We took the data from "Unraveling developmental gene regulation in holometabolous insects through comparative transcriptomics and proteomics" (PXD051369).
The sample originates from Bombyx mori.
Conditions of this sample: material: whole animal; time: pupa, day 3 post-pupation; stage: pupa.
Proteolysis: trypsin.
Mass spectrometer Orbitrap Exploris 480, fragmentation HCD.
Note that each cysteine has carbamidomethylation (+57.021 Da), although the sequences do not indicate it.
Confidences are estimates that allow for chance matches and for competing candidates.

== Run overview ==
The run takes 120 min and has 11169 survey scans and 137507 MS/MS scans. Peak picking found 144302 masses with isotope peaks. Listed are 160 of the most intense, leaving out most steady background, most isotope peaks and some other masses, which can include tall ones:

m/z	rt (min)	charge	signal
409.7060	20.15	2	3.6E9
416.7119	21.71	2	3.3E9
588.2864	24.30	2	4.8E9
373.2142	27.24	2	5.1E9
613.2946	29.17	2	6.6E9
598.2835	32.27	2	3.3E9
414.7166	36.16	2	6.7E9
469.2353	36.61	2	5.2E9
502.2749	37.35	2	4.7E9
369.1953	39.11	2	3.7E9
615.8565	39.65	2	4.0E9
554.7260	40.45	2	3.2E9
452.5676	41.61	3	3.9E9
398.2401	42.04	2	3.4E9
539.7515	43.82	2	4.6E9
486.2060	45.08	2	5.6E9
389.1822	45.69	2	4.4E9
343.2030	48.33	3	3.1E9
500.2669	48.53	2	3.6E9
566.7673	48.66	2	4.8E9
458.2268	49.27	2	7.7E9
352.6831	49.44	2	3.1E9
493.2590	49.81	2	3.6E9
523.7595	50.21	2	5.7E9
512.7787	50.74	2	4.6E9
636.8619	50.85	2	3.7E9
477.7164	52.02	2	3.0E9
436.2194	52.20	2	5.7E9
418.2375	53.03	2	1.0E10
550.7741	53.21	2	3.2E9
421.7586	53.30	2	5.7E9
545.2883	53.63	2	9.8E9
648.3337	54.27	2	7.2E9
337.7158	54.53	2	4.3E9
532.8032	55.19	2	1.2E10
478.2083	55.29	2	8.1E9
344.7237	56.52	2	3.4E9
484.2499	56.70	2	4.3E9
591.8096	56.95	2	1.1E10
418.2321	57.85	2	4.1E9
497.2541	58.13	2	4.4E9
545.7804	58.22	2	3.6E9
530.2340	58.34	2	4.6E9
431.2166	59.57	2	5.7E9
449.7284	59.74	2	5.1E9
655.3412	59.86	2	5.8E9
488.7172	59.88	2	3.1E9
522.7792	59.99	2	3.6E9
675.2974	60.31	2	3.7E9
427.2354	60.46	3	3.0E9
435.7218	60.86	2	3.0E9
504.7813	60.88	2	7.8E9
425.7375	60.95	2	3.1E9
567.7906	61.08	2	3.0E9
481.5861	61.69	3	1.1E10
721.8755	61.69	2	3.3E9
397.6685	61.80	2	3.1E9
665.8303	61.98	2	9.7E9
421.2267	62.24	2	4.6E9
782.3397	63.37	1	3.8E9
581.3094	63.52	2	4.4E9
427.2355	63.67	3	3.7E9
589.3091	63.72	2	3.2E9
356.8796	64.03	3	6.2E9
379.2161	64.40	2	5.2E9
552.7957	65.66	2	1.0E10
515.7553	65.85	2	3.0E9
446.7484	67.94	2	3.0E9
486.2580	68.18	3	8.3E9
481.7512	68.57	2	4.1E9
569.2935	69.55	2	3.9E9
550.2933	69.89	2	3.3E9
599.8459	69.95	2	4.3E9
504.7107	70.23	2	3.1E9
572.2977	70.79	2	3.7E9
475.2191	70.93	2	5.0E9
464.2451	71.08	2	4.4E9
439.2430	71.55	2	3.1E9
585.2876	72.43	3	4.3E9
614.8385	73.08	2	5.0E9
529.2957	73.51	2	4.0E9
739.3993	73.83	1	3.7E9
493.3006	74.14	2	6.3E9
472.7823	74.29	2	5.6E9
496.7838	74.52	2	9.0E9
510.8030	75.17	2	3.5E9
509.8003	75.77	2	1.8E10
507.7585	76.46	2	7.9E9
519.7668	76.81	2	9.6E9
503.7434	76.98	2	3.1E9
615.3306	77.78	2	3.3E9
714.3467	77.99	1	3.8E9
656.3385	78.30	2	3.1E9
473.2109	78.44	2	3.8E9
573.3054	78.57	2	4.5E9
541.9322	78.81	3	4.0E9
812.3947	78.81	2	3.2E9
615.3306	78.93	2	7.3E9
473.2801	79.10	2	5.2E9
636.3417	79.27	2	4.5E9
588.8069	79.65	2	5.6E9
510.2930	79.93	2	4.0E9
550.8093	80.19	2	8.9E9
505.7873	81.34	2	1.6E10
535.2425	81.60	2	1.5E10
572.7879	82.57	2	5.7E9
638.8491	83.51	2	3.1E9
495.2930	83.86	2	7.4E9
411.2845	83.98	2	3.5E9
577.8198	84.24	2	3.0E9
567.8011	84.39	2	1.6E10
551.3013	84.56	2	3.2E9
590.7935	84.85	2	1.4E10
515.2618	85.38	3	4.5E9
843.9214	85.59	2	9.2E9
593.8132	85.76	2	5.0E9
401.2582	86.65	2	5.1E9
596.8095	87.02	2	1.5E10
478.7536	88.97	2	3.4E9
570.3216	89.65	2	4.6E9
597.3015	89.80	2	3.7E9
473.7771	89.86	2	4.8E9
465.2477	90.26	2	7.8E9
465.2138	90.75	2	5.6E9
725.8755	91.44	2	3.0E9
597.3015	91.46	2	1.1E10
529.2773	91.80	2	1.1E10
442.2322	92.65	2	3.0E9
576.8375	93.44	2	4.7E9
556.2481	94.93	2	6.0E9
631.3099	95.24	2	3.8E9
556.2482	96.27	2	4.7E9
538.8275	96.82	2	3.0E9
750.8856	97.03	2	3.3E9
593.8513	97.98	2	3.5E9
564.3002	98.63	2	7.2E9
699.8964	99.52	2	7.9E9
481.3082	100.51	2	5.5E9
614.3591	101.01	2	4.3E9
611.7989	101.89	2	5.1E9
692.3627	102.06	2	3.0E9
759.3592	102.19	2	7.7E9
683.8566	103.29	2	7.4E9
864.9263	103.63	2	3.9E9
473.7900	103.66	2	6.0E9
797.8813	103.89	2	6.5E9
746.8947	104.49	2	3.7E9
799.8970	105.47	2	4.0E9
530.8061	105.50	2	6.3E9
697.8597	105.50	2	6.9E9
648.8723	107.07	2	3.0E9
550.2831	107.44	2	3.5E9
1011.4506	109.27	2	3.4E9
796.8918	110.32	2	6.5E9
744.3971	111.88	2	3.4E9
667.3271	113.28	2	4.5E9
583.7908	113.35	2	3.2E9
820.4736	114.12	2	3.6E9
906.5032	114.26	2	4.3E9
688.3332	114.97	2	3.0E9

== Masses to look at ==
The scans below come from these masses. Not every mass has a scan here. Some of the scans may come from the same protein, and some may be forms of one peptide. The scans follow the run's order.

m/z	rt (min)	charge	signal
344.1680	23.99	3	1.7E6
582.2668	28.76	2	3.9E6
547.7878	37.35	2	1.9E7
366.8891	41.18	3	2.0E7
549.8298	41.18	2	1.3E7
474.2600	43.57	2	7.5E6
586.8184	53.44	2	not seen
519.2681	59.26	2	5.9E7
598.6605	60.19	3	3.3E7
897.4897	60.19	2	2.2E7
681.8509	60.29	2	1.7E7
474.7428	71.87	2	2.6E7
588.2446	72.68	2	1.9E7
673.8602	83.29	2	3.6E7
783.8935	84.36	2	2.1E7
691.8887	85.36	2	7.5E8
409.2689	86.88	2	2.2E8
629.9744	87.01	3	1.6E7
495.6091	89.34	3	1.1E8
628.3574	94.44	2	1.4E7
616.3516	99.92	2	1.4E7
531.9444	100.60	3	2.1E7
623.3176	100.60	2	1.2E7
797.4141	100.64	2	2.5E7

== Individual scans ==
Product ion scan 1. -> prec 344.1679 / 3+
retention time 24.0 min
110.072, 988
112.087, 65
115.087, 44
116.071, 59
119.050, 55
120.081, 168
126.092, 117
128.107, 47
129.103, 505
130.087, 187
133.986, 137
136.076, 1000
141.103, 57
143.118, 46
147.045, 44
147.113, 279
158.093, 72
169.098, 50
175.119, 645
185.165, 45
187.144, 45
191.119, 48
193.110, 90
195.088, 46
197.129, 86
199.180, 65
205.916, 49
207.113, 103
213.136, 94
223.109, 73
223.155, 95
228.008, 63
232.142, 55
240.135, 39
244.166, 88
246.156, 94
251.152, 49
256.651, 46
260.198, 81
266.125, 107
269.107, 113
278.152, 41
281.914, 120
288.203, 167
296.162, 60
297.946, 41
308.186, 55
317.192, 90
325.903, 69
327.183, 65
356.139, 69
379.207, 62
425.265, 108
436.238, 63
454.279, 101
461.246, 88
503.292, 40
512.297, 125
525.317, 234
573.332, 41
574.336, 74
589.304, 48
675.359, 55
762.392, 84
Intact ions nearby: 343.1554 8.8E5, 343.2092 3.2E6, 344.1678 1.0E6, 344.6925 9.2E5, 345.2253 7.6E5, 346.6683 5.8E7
Ions assigned: 175.12 y1, 288.20 y2, 425.27 y3, 213.14 y3(2+), 512.30 y4, 256.65 y4(2+), 675.36 y5, 762.39 y6, 269.11 b2, 356.14 b3, 158.09 y1-NH3, 223.16 HI-CO internal, 251.15 HI internal, 110.07 imm. H, 112.09 imm. R-NH3, 136.08 imm. Y
Candidate sequences:
1. HMSYSHIR, probability 99%
From: Protein diaphanous (A0A8R2HQK3)

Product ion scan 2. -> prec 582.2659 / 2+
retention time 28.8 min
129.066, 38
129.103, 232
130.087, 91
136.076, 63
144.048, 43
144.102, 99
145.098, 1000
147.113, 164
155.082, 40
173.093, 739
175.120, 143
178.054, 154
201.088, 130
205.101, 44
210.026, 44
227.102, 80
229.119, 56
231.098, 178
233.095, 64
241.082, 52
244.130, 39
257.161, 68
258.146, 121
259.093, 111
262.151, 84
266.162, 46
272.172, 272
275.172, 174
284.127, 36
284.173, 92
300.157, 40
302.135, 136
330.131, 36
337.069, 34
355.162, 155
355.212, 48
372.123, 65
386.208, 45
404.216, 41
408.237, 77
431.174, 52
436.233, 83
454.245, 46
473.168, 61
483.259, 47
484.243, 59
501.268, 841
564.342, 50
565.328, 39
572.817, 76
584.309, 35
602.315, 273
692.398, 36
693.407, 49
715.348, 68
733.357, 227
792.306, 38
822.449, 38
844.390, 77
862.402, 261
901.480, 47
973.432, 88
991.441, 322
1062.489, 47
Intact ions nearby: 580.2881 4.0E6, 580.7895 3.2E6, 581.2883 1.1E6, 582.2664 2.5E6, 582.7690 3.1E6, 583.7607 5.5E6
Ions assigned: 147.11 y1, 275.17 y2, 404.22 y3, 501.27 y4, 602.32 y5, 733.36 y6, 862.40 y7, 991.44 y8, 1062.49 y9, 173.09 b2, 302.14 b3, 431.17 b4, 129.10 y1-H2O, 130.09 y1-NH3, 257.16 y2-H2O, 258.15 y2-NH3, 386.21 y3-H2O, 483.26 y4-H2O, 484.24 y4-NH3, 584.31 y5-H2O, 715.35 y6-H2O, 844.39 y7-H2O, 973.43 y8-H2O, 155.08 b2-H2O, 284.13 b3-H2O, 145.10 a2, 201.09 AE internal, 205.10 MT-CO internal, 227.10 PE internal, 231.10 EE-CO internal, 233.10 MT internal, 241.08 EE-H2O internal, 259.09 EE internal, 330.13 AEE internal, 355.16 PEQ internal
Candidate sequences:
1. TAEEMTPEQK, probability 99%
From: Eukaryotic translation initiation factor 3 subunit J (Q0ZB73)

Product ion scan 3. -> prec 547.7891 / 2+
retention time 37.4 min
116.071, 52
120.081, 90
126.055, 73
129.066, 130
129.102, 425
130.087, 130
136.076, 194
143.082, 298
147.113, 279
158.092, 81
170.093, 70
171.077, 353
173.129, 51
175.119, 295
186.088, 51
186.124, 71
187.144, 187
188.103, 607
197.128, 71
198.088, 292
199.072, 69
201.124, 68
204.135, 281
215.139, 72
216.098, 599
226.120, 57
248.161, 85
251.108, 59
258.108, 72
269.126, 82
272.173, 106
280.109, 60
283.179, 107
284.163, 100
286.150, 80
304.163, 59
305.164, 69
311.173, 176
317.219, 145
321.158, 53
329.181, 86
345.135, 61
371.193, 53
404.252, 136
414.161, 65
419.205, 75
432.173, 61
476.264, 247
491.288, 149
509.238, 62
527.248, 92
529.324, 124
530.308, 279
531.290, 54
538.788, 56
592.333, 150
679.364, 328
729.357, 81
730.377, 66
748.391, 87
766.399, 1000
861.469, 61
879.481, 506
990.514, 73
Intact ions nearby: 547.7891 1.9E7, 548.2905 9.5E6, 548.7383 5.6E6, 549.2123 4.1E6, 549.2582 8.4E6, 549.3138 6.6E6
Ions assigned: 147.11 y1, 204.14 y2, 317.22 y3, 404.25 y4, 491.29 y5, 592.33 y6, 679.36 y7, 766.40 y8, 879.48 y9, 216.10 b2, 329.18 b3, 129.10 y1-H2O, 130.09 y1-NH3, 186.12 y2-H2O, 748.39 y8-H2O, 861.47 y9-H2O, 198.09 b2-H2O, 199.07 b2-NH3, 311.17 b3-H2O, 188.10 a2, 538.79 parent-H2O(2+), 173.13 LS-CO internal, 187.14 TL-CO internal, 197.13 TL-H2O internal, 201.12 LS internal, 215.14 TL internal
Candidate sequences:
1. NTLSSTSSLGK, probability 99%
From: Uncharacterized protein (A0A8R1WFD3)

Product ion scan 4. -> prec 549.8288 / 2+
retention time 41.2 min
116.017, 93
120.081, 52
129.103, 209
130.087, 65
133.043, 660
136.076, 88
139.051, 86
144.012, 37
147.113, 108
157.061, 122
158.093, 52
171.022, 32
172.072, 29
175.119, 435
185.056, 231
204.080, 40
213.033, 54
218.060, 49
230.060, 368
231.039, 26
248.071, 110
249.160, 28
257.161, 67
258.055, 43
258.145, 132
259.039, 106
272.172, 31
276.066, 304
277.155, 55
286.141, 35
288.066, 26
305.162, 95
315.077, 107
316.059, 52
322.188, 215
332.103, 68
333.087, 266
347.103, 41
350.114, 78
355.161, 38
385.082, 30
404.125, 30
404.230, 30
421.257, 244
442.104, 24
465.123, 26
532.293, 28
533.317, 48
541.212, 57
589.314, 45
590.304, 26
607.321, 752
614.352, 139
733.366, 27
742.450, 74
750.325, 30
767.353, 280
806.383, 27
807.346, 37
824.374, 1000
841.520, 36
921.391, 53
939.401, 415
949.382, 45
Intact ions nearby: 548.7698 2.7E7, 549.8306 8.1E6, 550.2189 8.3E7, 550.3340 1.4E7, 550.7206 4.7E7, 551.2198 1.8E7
Ions assigned: 147.11 y1, 614.35 y5, 742.45 y6, 841.52 y7, 421.26 y7(2+), 258.15 b3, 129.10 y1-H2O, 130.09 y1-NH3
Candidate sequences:
1. SGLVKPEQLK, probability 90%
From: Eukaryotic translation initiation factor eIF1 (sui1, Q6TAC3)
Probably mixed in: CDGCGEVFR (2+), giving 175.12 y1, 276.07 b2, 322.19 y2, 333.09 b3, 607.32 y5, 767.35 y6, 824.37 y7, 939.40 y8

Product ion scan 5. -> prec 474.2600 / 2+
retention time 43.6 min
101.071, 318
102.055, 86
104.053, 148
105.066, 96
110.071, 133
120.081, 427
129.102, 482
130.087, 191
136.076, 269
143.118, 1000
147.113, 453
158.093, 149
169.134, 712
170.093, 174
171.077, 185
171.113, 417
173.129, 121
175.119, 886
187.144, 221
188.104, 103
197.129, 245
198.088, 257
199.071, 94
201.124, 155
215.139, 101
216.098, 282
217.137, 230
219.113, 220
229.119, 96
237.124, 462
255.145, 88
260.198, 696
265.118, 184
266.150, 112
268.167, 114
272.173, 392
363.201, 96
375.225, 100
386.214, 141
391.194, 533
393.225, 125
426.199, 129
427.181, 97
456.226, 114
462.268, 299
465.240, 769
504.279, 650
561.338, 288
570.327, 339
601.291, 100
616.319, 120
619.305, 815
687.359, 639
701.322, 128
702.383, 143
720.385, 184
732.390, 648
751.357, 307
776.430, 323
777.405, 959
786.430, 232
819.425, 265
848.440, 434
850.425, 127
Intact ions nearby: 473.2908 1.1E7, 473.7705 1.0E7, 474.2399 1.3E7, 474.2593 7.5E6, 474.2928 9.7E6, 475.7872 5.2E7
Ions assigned: 175.12 y1, 393.23 y3, 720.39 y7, 777.41 y8, 848.44 y9, 171.11 b2, 456.23 b6, 158.09 y1-NH3, 143.12 a2, 120.08 imm. F
Candidate sequences:
1. VAGGGNVFAR, probability 90%
From: Aladin seven-bladed propeller domain-containing protein (A0A8R1WIC4)

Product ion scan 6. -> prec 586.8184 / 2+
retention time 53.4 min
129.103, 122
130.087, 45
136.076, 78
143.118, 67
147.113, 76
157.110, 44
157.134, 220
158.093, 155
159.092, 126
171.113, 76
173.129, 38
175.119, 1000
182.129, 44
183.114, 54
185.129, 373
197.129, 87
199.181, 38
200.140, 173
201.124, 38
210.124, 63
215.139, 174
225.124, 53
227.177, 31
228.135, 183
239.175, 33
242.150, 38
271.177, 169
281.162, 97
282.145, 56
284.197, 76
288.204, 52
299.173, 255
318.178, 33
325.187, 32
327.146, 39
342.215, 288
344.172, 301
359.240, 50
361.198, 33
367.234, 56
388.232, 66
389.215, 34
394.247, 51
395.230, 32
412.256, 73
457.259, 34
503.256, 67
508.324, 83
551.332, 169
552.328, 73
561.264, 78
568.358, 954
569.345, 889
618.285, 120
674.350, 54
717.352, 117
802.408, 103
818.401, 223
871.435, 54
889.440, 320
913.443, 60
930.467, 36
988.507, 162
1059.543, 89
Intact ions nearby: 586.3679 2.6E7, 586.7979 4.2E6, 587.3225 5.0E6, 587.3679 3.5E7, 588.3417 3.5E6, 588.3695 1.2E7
Ions assigned: 175.12 y1, 388.23 y3, 503.26 y4, 618.29 y5, 717.35 y6, 818.40 y7, 889.44 y8, 988.51 y9, 1059.54 y10, 185.13 b2, 284.20 b3, 157.11 y1-H2O, 158.09 y1-NH3, 871.44 y8-H2O, 157.13 a2, 242.15 AVA internal
Candidate sequences:
1. IAVATVDDNVR, probability 99%
From: Aladin seven-bladed propeller domain-containing protein (A0A8R1WIC4)

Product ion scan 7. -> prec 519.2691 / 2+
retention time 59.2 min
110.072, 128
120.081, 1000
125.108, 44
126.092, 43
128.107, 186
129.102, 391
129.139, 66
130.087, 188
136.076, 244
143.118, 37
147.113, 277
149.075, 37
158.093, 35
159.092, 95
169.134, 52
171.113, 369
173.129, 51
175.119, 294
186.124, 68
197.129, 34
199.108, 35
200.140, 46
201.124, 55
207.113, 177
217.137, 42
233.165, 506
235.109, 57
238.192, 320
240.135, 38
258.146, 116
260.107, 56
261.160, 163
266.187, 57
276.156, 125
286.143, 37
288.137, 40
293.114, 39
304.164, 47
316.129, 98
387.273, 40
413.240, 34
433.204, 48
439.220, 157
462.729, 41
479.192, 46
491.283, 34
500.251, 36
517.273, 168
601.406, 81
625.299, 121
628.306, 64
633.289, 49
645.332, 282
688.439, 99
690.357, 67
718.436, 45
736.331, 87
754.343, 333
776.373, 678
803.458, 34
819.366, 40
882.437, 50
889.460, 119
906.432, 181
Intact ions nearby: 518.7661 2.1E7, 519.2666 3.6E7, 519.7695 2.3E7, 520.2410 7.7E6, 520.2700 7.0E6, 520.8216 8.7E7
Ions assigned: 147.11 y1, 276.16 y2, 439.22 y3, 625.30 y4, 754.34 y5, 882.44 y6, 413.24 b3, 129.10 y1-H2O, 130.09 y1-NH3, 258.15 y2-H2O, 736.33 y5-H2O, 433.20 y6-NH3(2+), 266.19 b2-H2O, 128.11 a1, 479.19 EWY internal, 136.08 imm. Y, 159.09 imm. W
Candidate sequences:
1. (ac)-IKEWYEK, probability 90%
From: Keratin, type I cytoskeletal 10 (KRT10, P13645, Homo sapiens) (or a close relative), a common contaminant

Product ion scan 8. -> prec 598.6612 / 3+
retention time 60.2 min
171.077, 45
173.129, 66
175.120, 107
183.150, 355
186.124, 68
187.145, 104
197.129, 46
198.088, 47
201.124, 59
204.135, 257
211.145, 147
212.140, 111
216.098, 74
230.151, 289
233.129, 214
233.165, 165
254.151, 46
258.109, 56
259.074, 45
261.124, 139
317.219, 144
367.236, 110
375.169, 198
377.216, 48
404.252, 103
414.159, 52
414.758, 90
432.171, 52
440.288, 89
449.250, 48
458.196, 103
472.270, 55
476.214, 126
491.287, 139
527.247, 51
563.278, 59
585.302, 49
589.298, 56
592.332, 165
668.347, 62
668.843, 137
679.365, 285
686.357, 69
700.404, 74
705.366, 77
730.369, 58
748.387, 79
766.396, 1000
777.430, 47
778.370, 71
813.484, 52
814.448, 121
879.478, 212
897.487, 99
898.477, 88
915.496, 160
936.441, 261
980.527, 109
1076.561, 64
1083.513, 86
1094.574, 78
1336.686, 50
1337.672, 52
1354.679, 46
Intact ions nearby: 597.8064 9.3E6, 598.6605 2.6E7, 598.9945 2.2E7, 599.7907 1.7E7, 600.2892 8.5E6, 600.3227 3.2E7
Against scan 3, the neutral mass is about 699.40 Da heavier. Recurring here: that scan's y2, y3, y4, y5, y6, y7, y8 and y9. Shifted by that mass: scan 3's b2 to 915.50 (b8 here).
Ions assigned: 204.14 y2, 317.22 y3, 404.25 y4, 491.29 y5, 592.33 y6, 679.37 y7, 766.40 y8, 879.48 y9, 980.53 y10, 1094.57 y11, 1354.68 y13, 230.15 b2, 440.29 b4, 700.40 b6, 814.45 b7, 915.50 b8, 186.12 y2-H2O, 748.39 y8-H2O, 1076.56 y11-H2O, 1336.69 y13-H2O, 1337.67 y13-NH3, 668.84 y13-H2O(2+), 212.14 b2-H2O, 897.49 b8-H2O, 898.48 b8-NH3, 449.25 b8-H2O(2+), 173.13 LS-CO internal, 183.15 PI-CO internal, 198.09 NT-H2O internal, 201.12 LS internal, 211.15 PI internal, 216.10 NT internal, 233.13 PY-CO internal, 261.12 PY internal, 375.17 PYN internal, 476.21 PYNT internal, 585.30 PIPYN internal, 589.30 PYNTL internal, 686.36 PIPYNT internal
Candidate sequences:
1. TKPIPYNTLSSTSSLGK, probability 99%
From: Uncharacterized protein (A0A8R1WFD3)

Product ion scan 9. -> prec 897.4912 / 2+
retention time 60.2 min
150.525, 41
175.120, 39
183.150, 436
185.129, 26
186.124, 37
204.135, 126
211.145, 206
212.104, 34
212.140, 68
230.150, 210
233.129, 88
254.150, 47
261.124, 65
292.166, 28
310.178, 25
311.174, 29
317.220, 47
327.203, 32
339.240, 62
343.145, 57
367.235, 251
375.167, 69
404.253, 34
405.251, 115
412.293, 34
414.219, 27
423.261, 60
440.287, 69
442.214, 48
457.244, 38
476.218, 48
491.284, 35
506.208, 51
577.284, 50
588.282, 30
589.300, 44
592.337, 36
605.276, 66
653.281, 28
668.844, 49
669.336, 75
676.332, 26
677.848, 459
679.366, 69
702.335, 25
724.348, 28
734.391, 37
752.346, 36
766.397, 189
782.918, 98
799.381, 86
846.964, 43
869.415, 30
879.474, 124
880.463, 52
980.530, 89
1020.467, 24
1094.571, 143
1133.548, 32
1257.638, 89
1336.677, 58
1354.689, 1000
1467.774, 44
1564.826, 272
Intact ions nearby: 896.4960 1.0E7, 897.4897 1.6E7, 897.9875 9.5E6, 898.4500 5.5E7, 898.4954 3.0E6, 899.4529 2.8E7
The same neutral mass as scan 8, at another charge and at about the same time. Recurring here: scan 8's y5, y6, y7, y8, y9, y10, y11 and y13.
Ions assigned: 204.14 y2, 317.22 y3, 404.25 y4, 491.28 y5, 592.34 y6, 679.37 y7, 766.40 y8, 879.47 y9, 980.53 y10, 1094.57 y11, 1257.64 y12, 1354.69 y13, 677.85 y13(2+), 1467.77 y14, 734.39 y14(2+), 1564.83 y15, 782.92 y15(2+), 846.96 y16(2+), 230.15 b2, 327.20 b3, 440.29 b4, 186.12 y2-H2O, 1336.68 y13-H2O, 668.84 y13-H2O(2+), 669.34 y13-NH3(2+), 212.14 b2-H2O, 310.18 b3-NH3, 423.26 b4-NH3, 412.29 a4, 183.15 PI-CO internal, 211.15 PI internal, 233.13 PY-CO internal, 261.12 PY internal, 339.24 KPI internal, 375.17 PYN internal, 476.22 PYNT internal, 589.30 PYNTL internal, 676.33 PYNTLS internal
Candidate sequences:
1. TKPIPYNTLSSTSSLGK, probability 99%
From: Uncharacterized protein (A0A8R1WFD3)

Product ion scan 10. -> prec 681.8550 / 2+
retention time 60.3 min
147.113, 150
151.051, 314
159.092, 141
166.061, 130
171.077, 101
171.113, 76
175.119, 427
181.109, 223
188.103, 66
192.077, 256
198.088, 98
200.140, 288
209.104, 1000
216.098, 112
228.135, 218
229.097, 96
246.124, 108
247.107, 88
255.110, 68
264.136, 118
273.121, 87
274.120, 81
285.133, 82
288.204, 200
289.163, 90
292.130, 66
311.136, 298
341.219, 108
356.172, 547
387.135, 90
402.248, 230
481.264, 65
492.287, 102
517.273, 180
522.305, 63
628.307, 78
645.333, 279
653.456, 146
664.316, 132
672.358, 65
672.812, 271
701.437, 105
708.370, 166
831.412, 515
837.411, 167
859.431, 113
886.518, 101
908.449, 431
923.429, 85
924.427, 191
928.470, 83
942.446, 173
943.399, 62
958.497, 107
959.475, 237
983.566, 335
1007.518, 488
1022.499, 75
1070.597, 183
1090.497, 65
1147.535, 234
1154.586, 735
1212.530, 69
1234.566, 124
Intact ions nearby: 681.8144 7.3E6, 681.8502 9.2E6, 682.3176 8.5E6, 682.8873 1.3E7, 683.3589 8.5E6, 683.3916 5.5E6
Ions assigned: 175.12 y1, 288.20 y2, 923.43 y8, 1022.50 y9, 228.14 b2, 341.22 b3, 859.43 y8-CH4SO, 958.50 y9-CH4SO, 200.14 a2
Candidate sequences:
1. NILVQM(ox)SSADIR, probability 90%
From: Eukaryotic translation initiation factor 3 subunit J (Q0ZB73)
Probably mixed in: QSGMQWQDLNR (2+), giving 216.10 b2, 273.12 b3, 289.16 y2, 402.25 y3, 517.27 y4, 645.33 y5, 831.41 y6, 959.48 y7, 1147.54 y9, 1234.57 y10

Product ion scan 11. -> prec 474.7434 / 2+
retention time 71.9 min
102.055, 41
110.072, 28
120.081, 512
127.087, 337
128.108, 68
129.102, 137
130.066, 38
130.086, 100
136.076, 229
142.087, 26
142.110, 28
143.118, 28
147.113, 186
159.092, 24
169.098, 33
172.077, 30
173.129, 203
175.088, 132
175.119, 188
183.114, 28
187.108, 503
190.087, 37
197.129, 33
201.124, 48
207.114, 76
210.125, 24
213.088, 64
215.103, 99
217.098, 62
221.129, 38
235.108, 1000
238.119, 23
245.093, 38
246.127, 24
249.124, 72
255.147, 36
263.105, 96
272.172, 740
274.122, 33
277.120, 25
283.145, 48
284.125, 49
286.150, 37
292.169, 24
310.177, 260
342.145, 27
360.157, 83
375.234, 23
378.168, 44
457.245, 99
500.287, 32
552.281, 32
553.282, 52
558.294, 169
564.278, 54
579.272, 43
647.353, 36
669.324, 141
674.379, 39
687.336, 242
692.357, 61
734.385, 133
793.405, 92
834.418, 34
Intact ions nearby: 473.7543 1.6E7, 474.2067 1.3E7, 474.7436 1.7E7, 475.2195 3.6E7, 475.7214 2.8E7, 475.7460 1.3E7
Ions assigned: 175.12 y1, 272.17 y2, 500.29 y4, 647.35 y5, 734.39 y6, 215.10 b2, 255.15 y2-NH3, 284.13 b3-H2O, 187.11 a2, 120.08 imm. F
Candidate sequences:
1. DVSFIDPR, probability 98%
From: Uncharacterized protein (A0A8R1WFD3)

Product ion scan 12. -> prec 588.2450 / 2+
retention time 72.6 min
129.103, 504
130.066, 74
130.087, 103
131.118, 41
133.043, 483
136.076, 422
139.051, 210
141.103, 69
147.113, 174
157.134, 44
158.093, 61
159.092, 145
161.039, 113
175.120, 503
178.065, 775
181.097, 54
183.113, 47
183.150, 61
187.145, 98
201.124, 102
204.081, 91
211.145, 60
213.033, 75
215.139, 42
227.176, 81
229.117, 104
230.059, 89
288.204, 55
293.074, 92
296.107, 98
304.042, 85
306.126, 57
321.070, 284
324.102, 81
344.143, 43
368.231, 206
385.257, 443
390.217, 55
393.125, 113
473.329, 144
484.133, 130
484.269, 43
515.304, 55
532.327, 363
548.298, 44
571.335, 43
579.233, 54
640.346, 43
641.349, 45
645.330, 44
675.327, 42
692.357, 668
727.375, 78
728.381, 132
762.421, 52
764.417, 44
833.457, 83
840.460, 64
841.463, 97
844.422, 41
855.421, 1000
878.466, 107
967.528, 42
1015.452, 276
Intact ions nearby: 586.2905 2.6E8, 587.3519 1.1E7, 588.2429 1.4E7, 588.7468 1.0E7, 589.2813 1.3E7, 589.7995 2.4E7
Ions assigned: 175.12 y1, 288.20 y2, 385.26 y3, 532.33 y4, 692.36 y5, 855.42 y6, 1015.45 y7, 321.07 b2, 484.13 b3, 158.09 y1-NH3, 368.23 y3-NH3, 515.30 y4-NH3, 675.33 y5-NH3, 133.04 a1, 293.07 a2, 183.15 PL-CO internal, 211.15 PL internal, 296.11 CY-CO internal, 324.10 CY internal, 136.08 imm. Y
Candidate sequences:
1. CCYCFPLR, probability 99%
From: a variant or close relative of Uncharacterized protein (A0A8R1WFD3)

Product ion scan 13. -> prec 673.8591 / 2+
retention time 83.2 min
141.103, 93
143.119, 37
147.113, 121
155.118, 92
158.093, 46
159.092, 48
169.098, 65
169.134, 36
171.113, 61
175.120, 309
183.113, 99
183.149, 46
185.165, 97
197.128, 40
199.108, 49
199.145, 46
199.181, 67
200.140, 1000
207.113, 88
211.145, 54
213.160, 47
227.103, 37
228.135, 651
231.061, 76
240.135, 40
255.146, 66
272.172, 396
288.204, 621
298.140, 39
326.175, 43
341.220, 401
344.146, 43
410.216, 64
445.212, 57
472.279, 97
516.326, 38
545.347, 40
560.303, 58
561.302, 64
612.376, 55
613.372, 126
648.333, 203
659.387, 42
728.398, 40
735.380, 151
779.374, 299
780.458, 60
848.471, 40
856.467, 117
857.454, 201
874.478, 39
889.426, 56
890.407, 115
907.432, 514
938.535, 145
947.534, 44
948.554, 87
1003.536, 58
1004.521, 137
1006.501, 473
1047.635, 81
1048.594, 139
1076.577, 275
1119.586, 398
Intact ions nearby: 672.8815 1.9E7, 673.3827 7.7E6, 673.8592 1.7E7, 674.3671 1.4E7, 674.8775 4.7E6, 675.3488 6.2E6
Compared with scan 10, this peptide measures about 15.99 Da lighter. Shared peaks include scan 10's b2, b3, y1 and y2. Shifted by that mass: that scan's y8 to 907.43, y9 to 1006.50.
Ions assigned: 175.12 y1, 288.20 y2, 561.30 y5, 648.33 y6, 779.37 y7, 907.43 y8, 1006.50 y9, 1119.59 y10, 560.30 y10(2+), 228.14 b2, 341.22 b3, 158.09 y1-NH3, 889.43 y8-H2O, 890.41 y8-NH3, 445.21 y8-H2O(2+), 200.14 a2, 185.17 LV-CO internal, 213.16 LV internal
Candidate sequences:
1. NILVQMSSADIR, probability 99%
From: Eukaryotic translation initiation factor 3 subunit J (Q0ZB73)

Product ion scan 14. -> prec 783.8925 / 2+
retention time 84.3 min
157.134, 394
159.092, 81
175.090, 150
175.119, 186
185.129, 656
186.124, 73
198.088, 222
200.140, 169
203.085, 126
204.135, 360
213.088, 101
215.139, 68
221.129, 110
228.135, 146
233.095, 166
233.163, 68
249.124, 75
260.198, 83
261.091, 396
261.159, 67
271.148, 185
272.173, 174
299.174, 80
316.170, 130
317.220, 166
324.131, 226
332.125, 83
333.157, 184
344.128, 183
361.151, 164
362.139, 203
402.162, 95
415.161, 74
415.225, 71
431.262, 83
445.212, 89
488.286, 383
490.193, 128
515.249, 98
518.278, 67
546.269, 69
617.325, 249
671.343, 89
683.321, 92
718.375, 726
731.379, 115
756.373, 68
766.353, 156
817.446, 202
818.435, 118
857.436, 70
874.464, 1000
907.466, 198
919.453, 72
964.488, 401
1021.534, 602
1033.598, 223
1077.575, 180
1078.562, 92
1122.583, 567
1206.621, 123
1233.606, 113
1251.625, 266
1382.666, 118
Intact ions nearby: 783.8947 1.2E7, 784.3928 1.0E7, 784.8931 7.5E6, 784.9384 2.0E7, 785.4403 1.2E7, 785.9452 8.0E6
Ions assigned: 204.14 y2, 317.22 y3, 431.26 y4, 488.29 y5, 617.33 y6, 718.38 y7, 817.45 y8, 874.46 y9, 1021.53 y10, 1122.58 y11, 1251.63 y12, 1382.67 y13, 185.13 b2, 316.17 b3, 445.21 b4, 186.12 y2-H2O, 857.44 y9-NH3, 1233.61 y12-H2O, 683.32 y13-NH3(2+), 157.13 a2, 175.09 AM-CO internal, 200.14 NI-CO internal, 203.09 AM internal, 221.13 TF-CO internal, 228.14 NI internal, 233.10 ME-CO internal, 249.12 TF internal, 261.09 ME internal, 344.13 MET-H2O internal, 362.14 MET internal, 402.16 TEGN internal
Candidate sequences:
1. LAMETFGVTEGNIGK, probability 90%
From: Eukaryotic translation initiation factor 3 subunit J (Q0ZB73)

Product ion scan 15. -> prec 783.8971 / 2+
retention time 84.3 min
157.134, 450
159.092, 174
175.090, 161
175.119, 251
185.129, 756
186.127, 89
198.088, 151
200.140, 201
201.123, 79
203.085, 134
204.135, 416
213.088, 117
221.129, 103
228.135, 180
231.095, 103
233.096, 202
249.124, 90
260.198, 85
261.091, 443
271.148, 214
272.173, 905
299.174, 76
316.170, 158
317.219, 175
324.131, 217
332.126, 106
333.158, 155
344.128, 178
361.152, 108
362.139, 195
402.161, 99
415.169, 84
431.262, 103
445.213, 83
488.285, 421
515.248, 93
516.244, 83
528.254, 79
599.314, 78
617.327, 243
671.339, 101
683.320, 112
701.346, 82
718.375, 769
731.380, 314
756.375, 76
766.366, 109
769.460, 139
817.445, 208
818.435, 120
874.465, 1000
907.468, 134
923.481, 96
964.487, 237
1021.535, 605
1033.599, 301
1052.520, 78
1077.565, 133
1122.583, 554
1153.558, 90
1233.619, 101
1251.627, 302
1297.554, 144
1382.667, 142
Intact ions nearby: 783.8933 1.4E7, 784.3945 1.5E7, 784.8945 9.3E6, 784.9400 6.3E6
The same precursor as scan 14 and at about the same time. Recurring here: that scan's y6, y7, y8, y9, y10, y11, y12 and y13.
Ions assigned: 204.14 y2, 317.22 y3, 431.26 y4, 488.29 y5, 617.33 y6, 718.38 y7, 817.45 y8, 874.47 y9, 1021.54 y10, 1122.58 y11, 1251.63 y12, 1382.67 y13, 185.13 b2, 316.17 b3, 445.21 b4, 599.31 y6-H2O, 701.35 y7-NH3, 1233.62 y12-H2O, 683.32 y13-NH3(2+), 528.25 b5-H2O, 157.13 a2, 175.09 AM-CO internal, 200.14 NI-CO internal, 201.12 VT internal, 203.09 AM internal, 221.13 TF-CO internal, 228.14 NI internal, 233.10 ME-CO internal, 249.12 TF internal, 261.09 ME internal, 332.13 AME internal, 344.13 MET-H2O internal, 362.14 MET internal, 402.16 TEGN internal
Candidate sequences:
1. LAMETFGVTEGNIGK, probability 99%
From: Eukaryotic translation initiation factor 3 subunit J (Q0ZB73)

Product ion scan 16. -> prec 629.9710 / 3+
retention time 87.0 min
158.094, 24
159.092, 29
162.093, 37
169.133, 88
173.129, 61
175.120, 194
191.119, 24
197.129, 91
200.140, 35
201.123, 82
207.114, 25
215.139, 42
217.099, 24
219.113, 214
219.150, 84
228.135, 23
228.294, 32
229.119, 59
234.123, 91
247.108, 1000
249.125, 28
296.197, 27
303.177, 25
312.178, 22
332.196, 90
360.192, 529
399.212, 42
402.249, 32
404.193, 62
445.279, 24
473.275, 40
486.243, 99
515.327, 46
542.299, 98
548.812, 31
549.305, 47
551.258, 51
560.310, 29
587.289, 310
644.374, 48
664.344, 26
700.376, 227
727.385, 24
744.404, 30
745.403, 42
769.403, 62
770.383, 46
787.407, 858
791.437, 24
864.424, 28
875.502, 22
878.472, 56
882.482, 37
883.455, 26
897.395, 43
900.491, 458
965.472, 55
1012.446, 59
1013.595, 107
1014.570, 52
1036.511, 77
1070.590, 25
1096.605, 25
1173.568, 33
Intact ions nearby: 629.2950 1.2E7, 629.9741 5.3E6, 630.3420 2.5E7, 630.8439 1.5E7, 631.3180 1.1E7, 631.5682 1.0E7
Ions assigned: 175.12 y1, 404.19 y4, 551.26 y5, 664.34 y6, 864.42 y8, 965.47 y9, 1036.51 y10, 1173.57 y11, 587.29 y11(2+), 158.09 y1-NH3, 234.12 a2
Candidate sequences:
1. NFNEPLHATAEIFGGDR, probability 90%
From: NADH dehydrogenase [ubiquinone] 1 beta subcomplex subunit 8, mitochondrial (A0A8R1WL16)

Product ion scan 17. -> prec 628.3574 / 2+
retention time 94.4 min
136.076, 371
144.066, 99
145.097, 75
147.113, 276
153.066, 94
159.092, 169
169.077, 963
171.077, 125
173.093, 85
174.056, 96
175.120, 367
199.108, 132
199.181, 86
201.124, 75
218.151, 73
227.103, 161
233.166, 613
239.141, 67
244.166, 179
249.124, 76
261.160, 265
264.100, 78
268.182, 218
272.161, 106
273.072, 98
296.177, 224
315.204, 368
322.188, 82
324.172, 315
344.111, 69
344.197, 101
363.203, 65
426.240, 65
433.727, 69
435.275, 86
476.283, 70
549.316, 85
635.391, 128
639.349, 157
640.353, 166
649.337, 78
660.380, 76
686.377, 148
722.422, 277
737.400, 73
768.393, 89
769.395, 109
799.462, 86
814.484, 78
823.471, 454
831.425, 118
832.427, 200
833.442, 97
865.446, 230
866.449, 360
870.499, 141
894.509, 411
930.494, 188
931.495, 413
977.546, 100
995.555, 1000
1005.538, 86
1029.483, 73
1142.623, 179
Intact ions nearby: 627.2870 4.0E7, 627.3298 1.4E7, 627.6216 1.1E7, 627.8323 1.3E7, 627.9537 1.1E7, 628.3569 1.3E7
Ions assigned: 175.12 y1, 322.19 y2, 435.28 y3, 635.39 y5, 722.42 y6, 823.47 y7, 894.51 y8, 995.56 y9, 1142.62 y10, 261.16 b2, 977.55 y9-H2O, 344.20 b3-H2O, 233.17 a2
Candidate sequences:
1. IFTATSSIIFR, probability 99%
From: Aladin seven-bladed propeller domain-containing protein (A0A8R1WIC4)

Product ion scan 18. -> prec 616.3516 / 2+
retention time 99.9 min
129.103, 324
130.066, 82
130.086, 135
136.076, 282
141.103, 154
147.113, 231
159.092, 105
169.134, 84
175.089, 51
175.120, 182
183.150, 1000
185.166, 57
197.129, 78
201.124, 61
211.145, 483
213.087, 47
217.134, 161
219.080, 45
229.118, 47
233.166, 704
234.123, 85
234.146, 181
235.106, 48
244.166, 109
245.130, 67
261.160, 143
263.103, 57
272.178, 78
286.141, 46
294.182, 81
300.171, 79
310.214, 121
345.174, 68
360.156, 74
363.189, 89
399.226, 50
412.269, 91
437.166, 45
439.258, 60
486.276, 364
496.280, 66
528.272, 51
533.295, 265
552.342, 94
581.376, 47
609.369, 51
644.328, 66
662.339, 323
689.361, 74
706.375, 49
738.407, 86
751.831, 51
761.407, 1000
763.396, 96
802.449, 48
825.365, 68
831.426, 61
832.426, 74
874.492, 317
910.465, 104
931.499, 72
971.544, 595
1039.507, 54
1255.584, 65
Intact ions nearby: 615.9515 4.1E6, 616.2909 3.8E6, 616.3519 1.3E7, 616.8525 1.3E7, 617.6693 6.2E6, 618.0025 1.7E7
Ions assigned: 147.11 y1, 234.15 y2, 363.19 y3, 533.30 y5, 662.34 y6, 761.41 y7, 874.49 y8, 971.54 y9, 486.28 y9(2+), 261.16 b2, 129.10 y1-H2O, 130.09 y1-NH3, 345.17 y3-H2O, 644.33 y6-H2O, 233.17 a2, 183.15 LP-CO internal, 201.12 VE-CO internal, 211.15 LP internal, 229.12 VE internal, 286.14 VEG internal, 310.21 PIV internal, 399.23 IVEG internal, 439.26 PIVE internal, 496.28 PIVEG internal
Candidate sequences:
1. FLPIVEGLESK, probability 99%
From: Protein diaphanous (A0A8R2HQK3)

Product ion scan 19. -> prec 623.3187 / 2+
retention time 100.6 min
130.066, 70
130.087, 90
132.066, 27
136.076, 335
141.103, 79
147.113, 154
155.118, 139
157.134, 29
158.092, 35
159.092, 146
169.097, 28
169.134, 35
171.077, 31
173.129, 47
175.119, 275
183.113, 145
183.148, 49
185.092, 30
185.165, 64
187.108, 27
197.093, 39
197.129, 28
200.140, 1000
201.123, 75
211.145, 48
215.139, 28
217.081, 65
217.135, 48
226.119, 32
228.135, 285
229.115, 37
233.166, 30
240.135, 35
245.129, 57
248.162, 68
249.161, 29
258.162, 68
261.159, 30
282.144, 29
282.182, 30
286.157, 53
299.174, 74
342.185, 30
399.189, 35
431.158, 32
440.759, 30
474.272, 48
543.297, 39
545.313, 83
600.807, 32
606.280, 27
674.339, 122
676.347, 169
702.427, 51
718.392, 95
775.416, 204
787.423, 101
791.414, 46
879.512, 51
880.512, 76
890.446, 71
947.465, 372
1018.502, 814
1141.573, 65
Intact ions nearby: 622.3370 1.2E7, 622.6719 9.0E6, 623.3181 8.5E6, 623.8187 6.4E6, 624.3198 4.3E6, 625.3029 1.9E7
Ions assigned: 175.12 y1, 474.27 y4, 676.35 y6, 775.42 y7, 890.45 y8, 947.47 y9, 1018.50 y10, 228.14 b2, 299.17 b3, 158.09 y1-NH3, 282.14 b3-NH3, 200.14 a2
Candidate sequences:
1. NIAGDVMAALDR, probability 99%
From: Dynamin-type G domain-containing protein (101737843, A0A8R2HSM9)

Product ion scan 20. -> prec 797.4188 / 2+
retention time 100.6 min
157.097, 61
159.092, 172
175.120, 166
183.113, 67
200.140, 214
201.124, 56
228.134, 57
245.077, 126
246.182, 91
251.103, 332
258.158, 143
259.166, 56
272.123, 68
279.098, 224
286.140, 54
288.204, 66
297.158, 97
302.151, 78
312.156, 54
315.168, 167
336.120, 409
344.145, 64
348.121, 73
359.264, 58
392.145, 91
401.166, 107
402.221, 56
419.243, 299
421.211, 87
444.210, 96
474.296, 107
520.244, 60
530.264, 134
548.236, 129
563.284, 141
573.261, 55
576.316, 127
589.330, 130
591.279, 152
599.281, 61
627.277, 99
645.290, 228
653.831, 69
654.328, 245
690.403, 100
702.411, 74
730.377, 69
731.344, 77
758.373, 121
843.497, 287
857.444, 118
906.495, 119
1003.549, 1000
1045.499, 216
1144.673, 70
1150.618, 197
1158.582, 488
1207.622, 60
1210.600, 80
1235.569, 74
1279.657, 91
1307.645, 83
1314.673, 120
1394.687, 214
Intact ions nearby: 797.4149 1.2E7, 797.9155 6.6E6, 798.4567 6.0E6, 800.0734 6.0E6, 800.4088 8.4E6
Ions assigned: 246.18 y2, 359.26 y3, 474.30 y4, 702.41 y6, 906.50 y8, 1003.55 y9, 1150.62 y10, 1279.66 y11, 1394.69 y12, 200.14 b2, 315.17 b3, 444.21 b4, 591.28 b5, 1235.57 b11, 183.11 b2-NH3, 297.16 b3-H2O, 563.28 a5, 302.15 FPG internal, 344.15 IDD internal, 392.15 DEF internal, 520.24 KDEF internal, 530.26 PGFID internal, 645.29 PGFIDD internal
Candidate sequences:
1. AKDEFPGFIDDLVK, probability 90%
From: Eukaryotic translation initiation factor 3 subunit J (Q0ZB73)

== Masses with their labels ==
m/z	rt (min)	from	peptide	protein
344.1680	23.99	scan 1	HMSYSHIR	Protein diaphanous (A0A8R2HQK3)
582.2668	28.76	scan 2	TAEEMTPEQK	Eukaryotic translation initiation factor 3 subunit J (Q0ZB73)
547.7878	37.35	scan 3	NTLSSTSSLGK	Uncharacterized protein (A0A8R1WFD3)
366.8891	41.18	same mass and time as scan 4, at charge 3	SGLVKPEQLK	sui1
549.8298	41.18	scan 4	SGLVKPEQLK	sui1
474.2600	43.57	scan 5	VAGGGNVFAR	Aladin seven-bladed propeller domain-containing protein (A0A8R1WIC4)
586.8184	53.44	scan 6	IAVATVDDNVR	Aladin seven-bladed propeller domain-containing protein (A0A8R1WIC4)
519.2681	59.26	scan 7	(ac)-IKEWYEK	KRT10 of Homo sapiens (or a close relative), a contaminant
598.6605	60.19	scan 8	TKPIPYNTLSSTSSLGK	Uncharacterized protein (A0A8R1WFD3)
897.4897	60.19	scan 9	TKPIPYNTLSSTSSLGK	Uncharacterized protein (A0A8R1WFD3)
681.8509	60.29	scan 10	NILVQM(ox)SSADIR	Eukaryotic translation initiation factor 3 subunit J (Q0ZB73)
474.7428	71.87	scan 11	DVSFIDPR	Uncharacterized protein (A0A8R1WFD3)
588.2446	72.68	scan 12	CCYCFPLR	a variant or close relative of Uncharacterized protein (A0A8R1WFD3)
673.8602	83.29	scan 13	NILVQMSSADIR	Eukaryotic translation initiation factor 3 subunit J (Q0ZB73)
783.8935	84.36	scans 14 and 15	LAMETFGVTEGNIGK	Eukaryotic translation initiation factor 3 subunit J (Q0ZB73)
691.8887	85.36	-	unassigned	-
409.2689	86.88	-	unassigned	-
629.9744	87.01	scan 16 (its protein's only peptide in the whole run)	NFNEPLHATAEIFGGDR	NADH dehydrogenase [ubiquinone] 1 beta subcomplex subunit 8, mitochondrial (A0A8R1WL16) (rests on one peptide)
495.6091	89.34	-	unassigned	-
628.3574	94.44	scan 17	IFTATSSIIFR	Aladin seven-bladed propeller domain-containing protein (A0A8R1WIC4)
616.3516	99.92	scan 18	FLPIVEGLESK	Protein diaphanous (A0A8R2HQK3)
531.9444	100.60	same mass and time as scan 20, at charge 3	AKDEFPGFIDDLVK	Eukaryotic translation initiation factor 3 subunit J (Q0ZB73)
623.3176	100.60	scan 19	NIAGDVMAALDR	Dynamin-type G domain-containing protein (A0A8R2HSM9)
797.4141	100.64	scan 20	AKDEFPGFIDDLVK	Eukaryotic translation initiation factor 3 subunit J (Q0ZB73)

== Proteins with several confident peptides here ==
- Scans 1 and 18: 2 peptides of Protein diaphanous (A0A8R2HQK3). These scans cover residues 269-279 and 707-714 of its 1097 residues.
- Scans 2, 10, 13, 14, 15 and 20: 4 peptides of Eukaryotic translation initiation factor 3 subunit J (Q0ZB73). These scans cover residues 87-96, 114-128 and 156-181 of its 241 residues.
- Scans 3, 8, 9, 11 and 12: 4 peptides of Uncharacterized protein (A0A8R1WFD3) or of its close relatives.
- Scans 5, 6 and 17: 3 peptides of Aladin seven-bladed propeller domain-containing protein (A0A8R1WIC4). These scans cover residues 165-175, 284-293 and 301-311 of its 474 residues.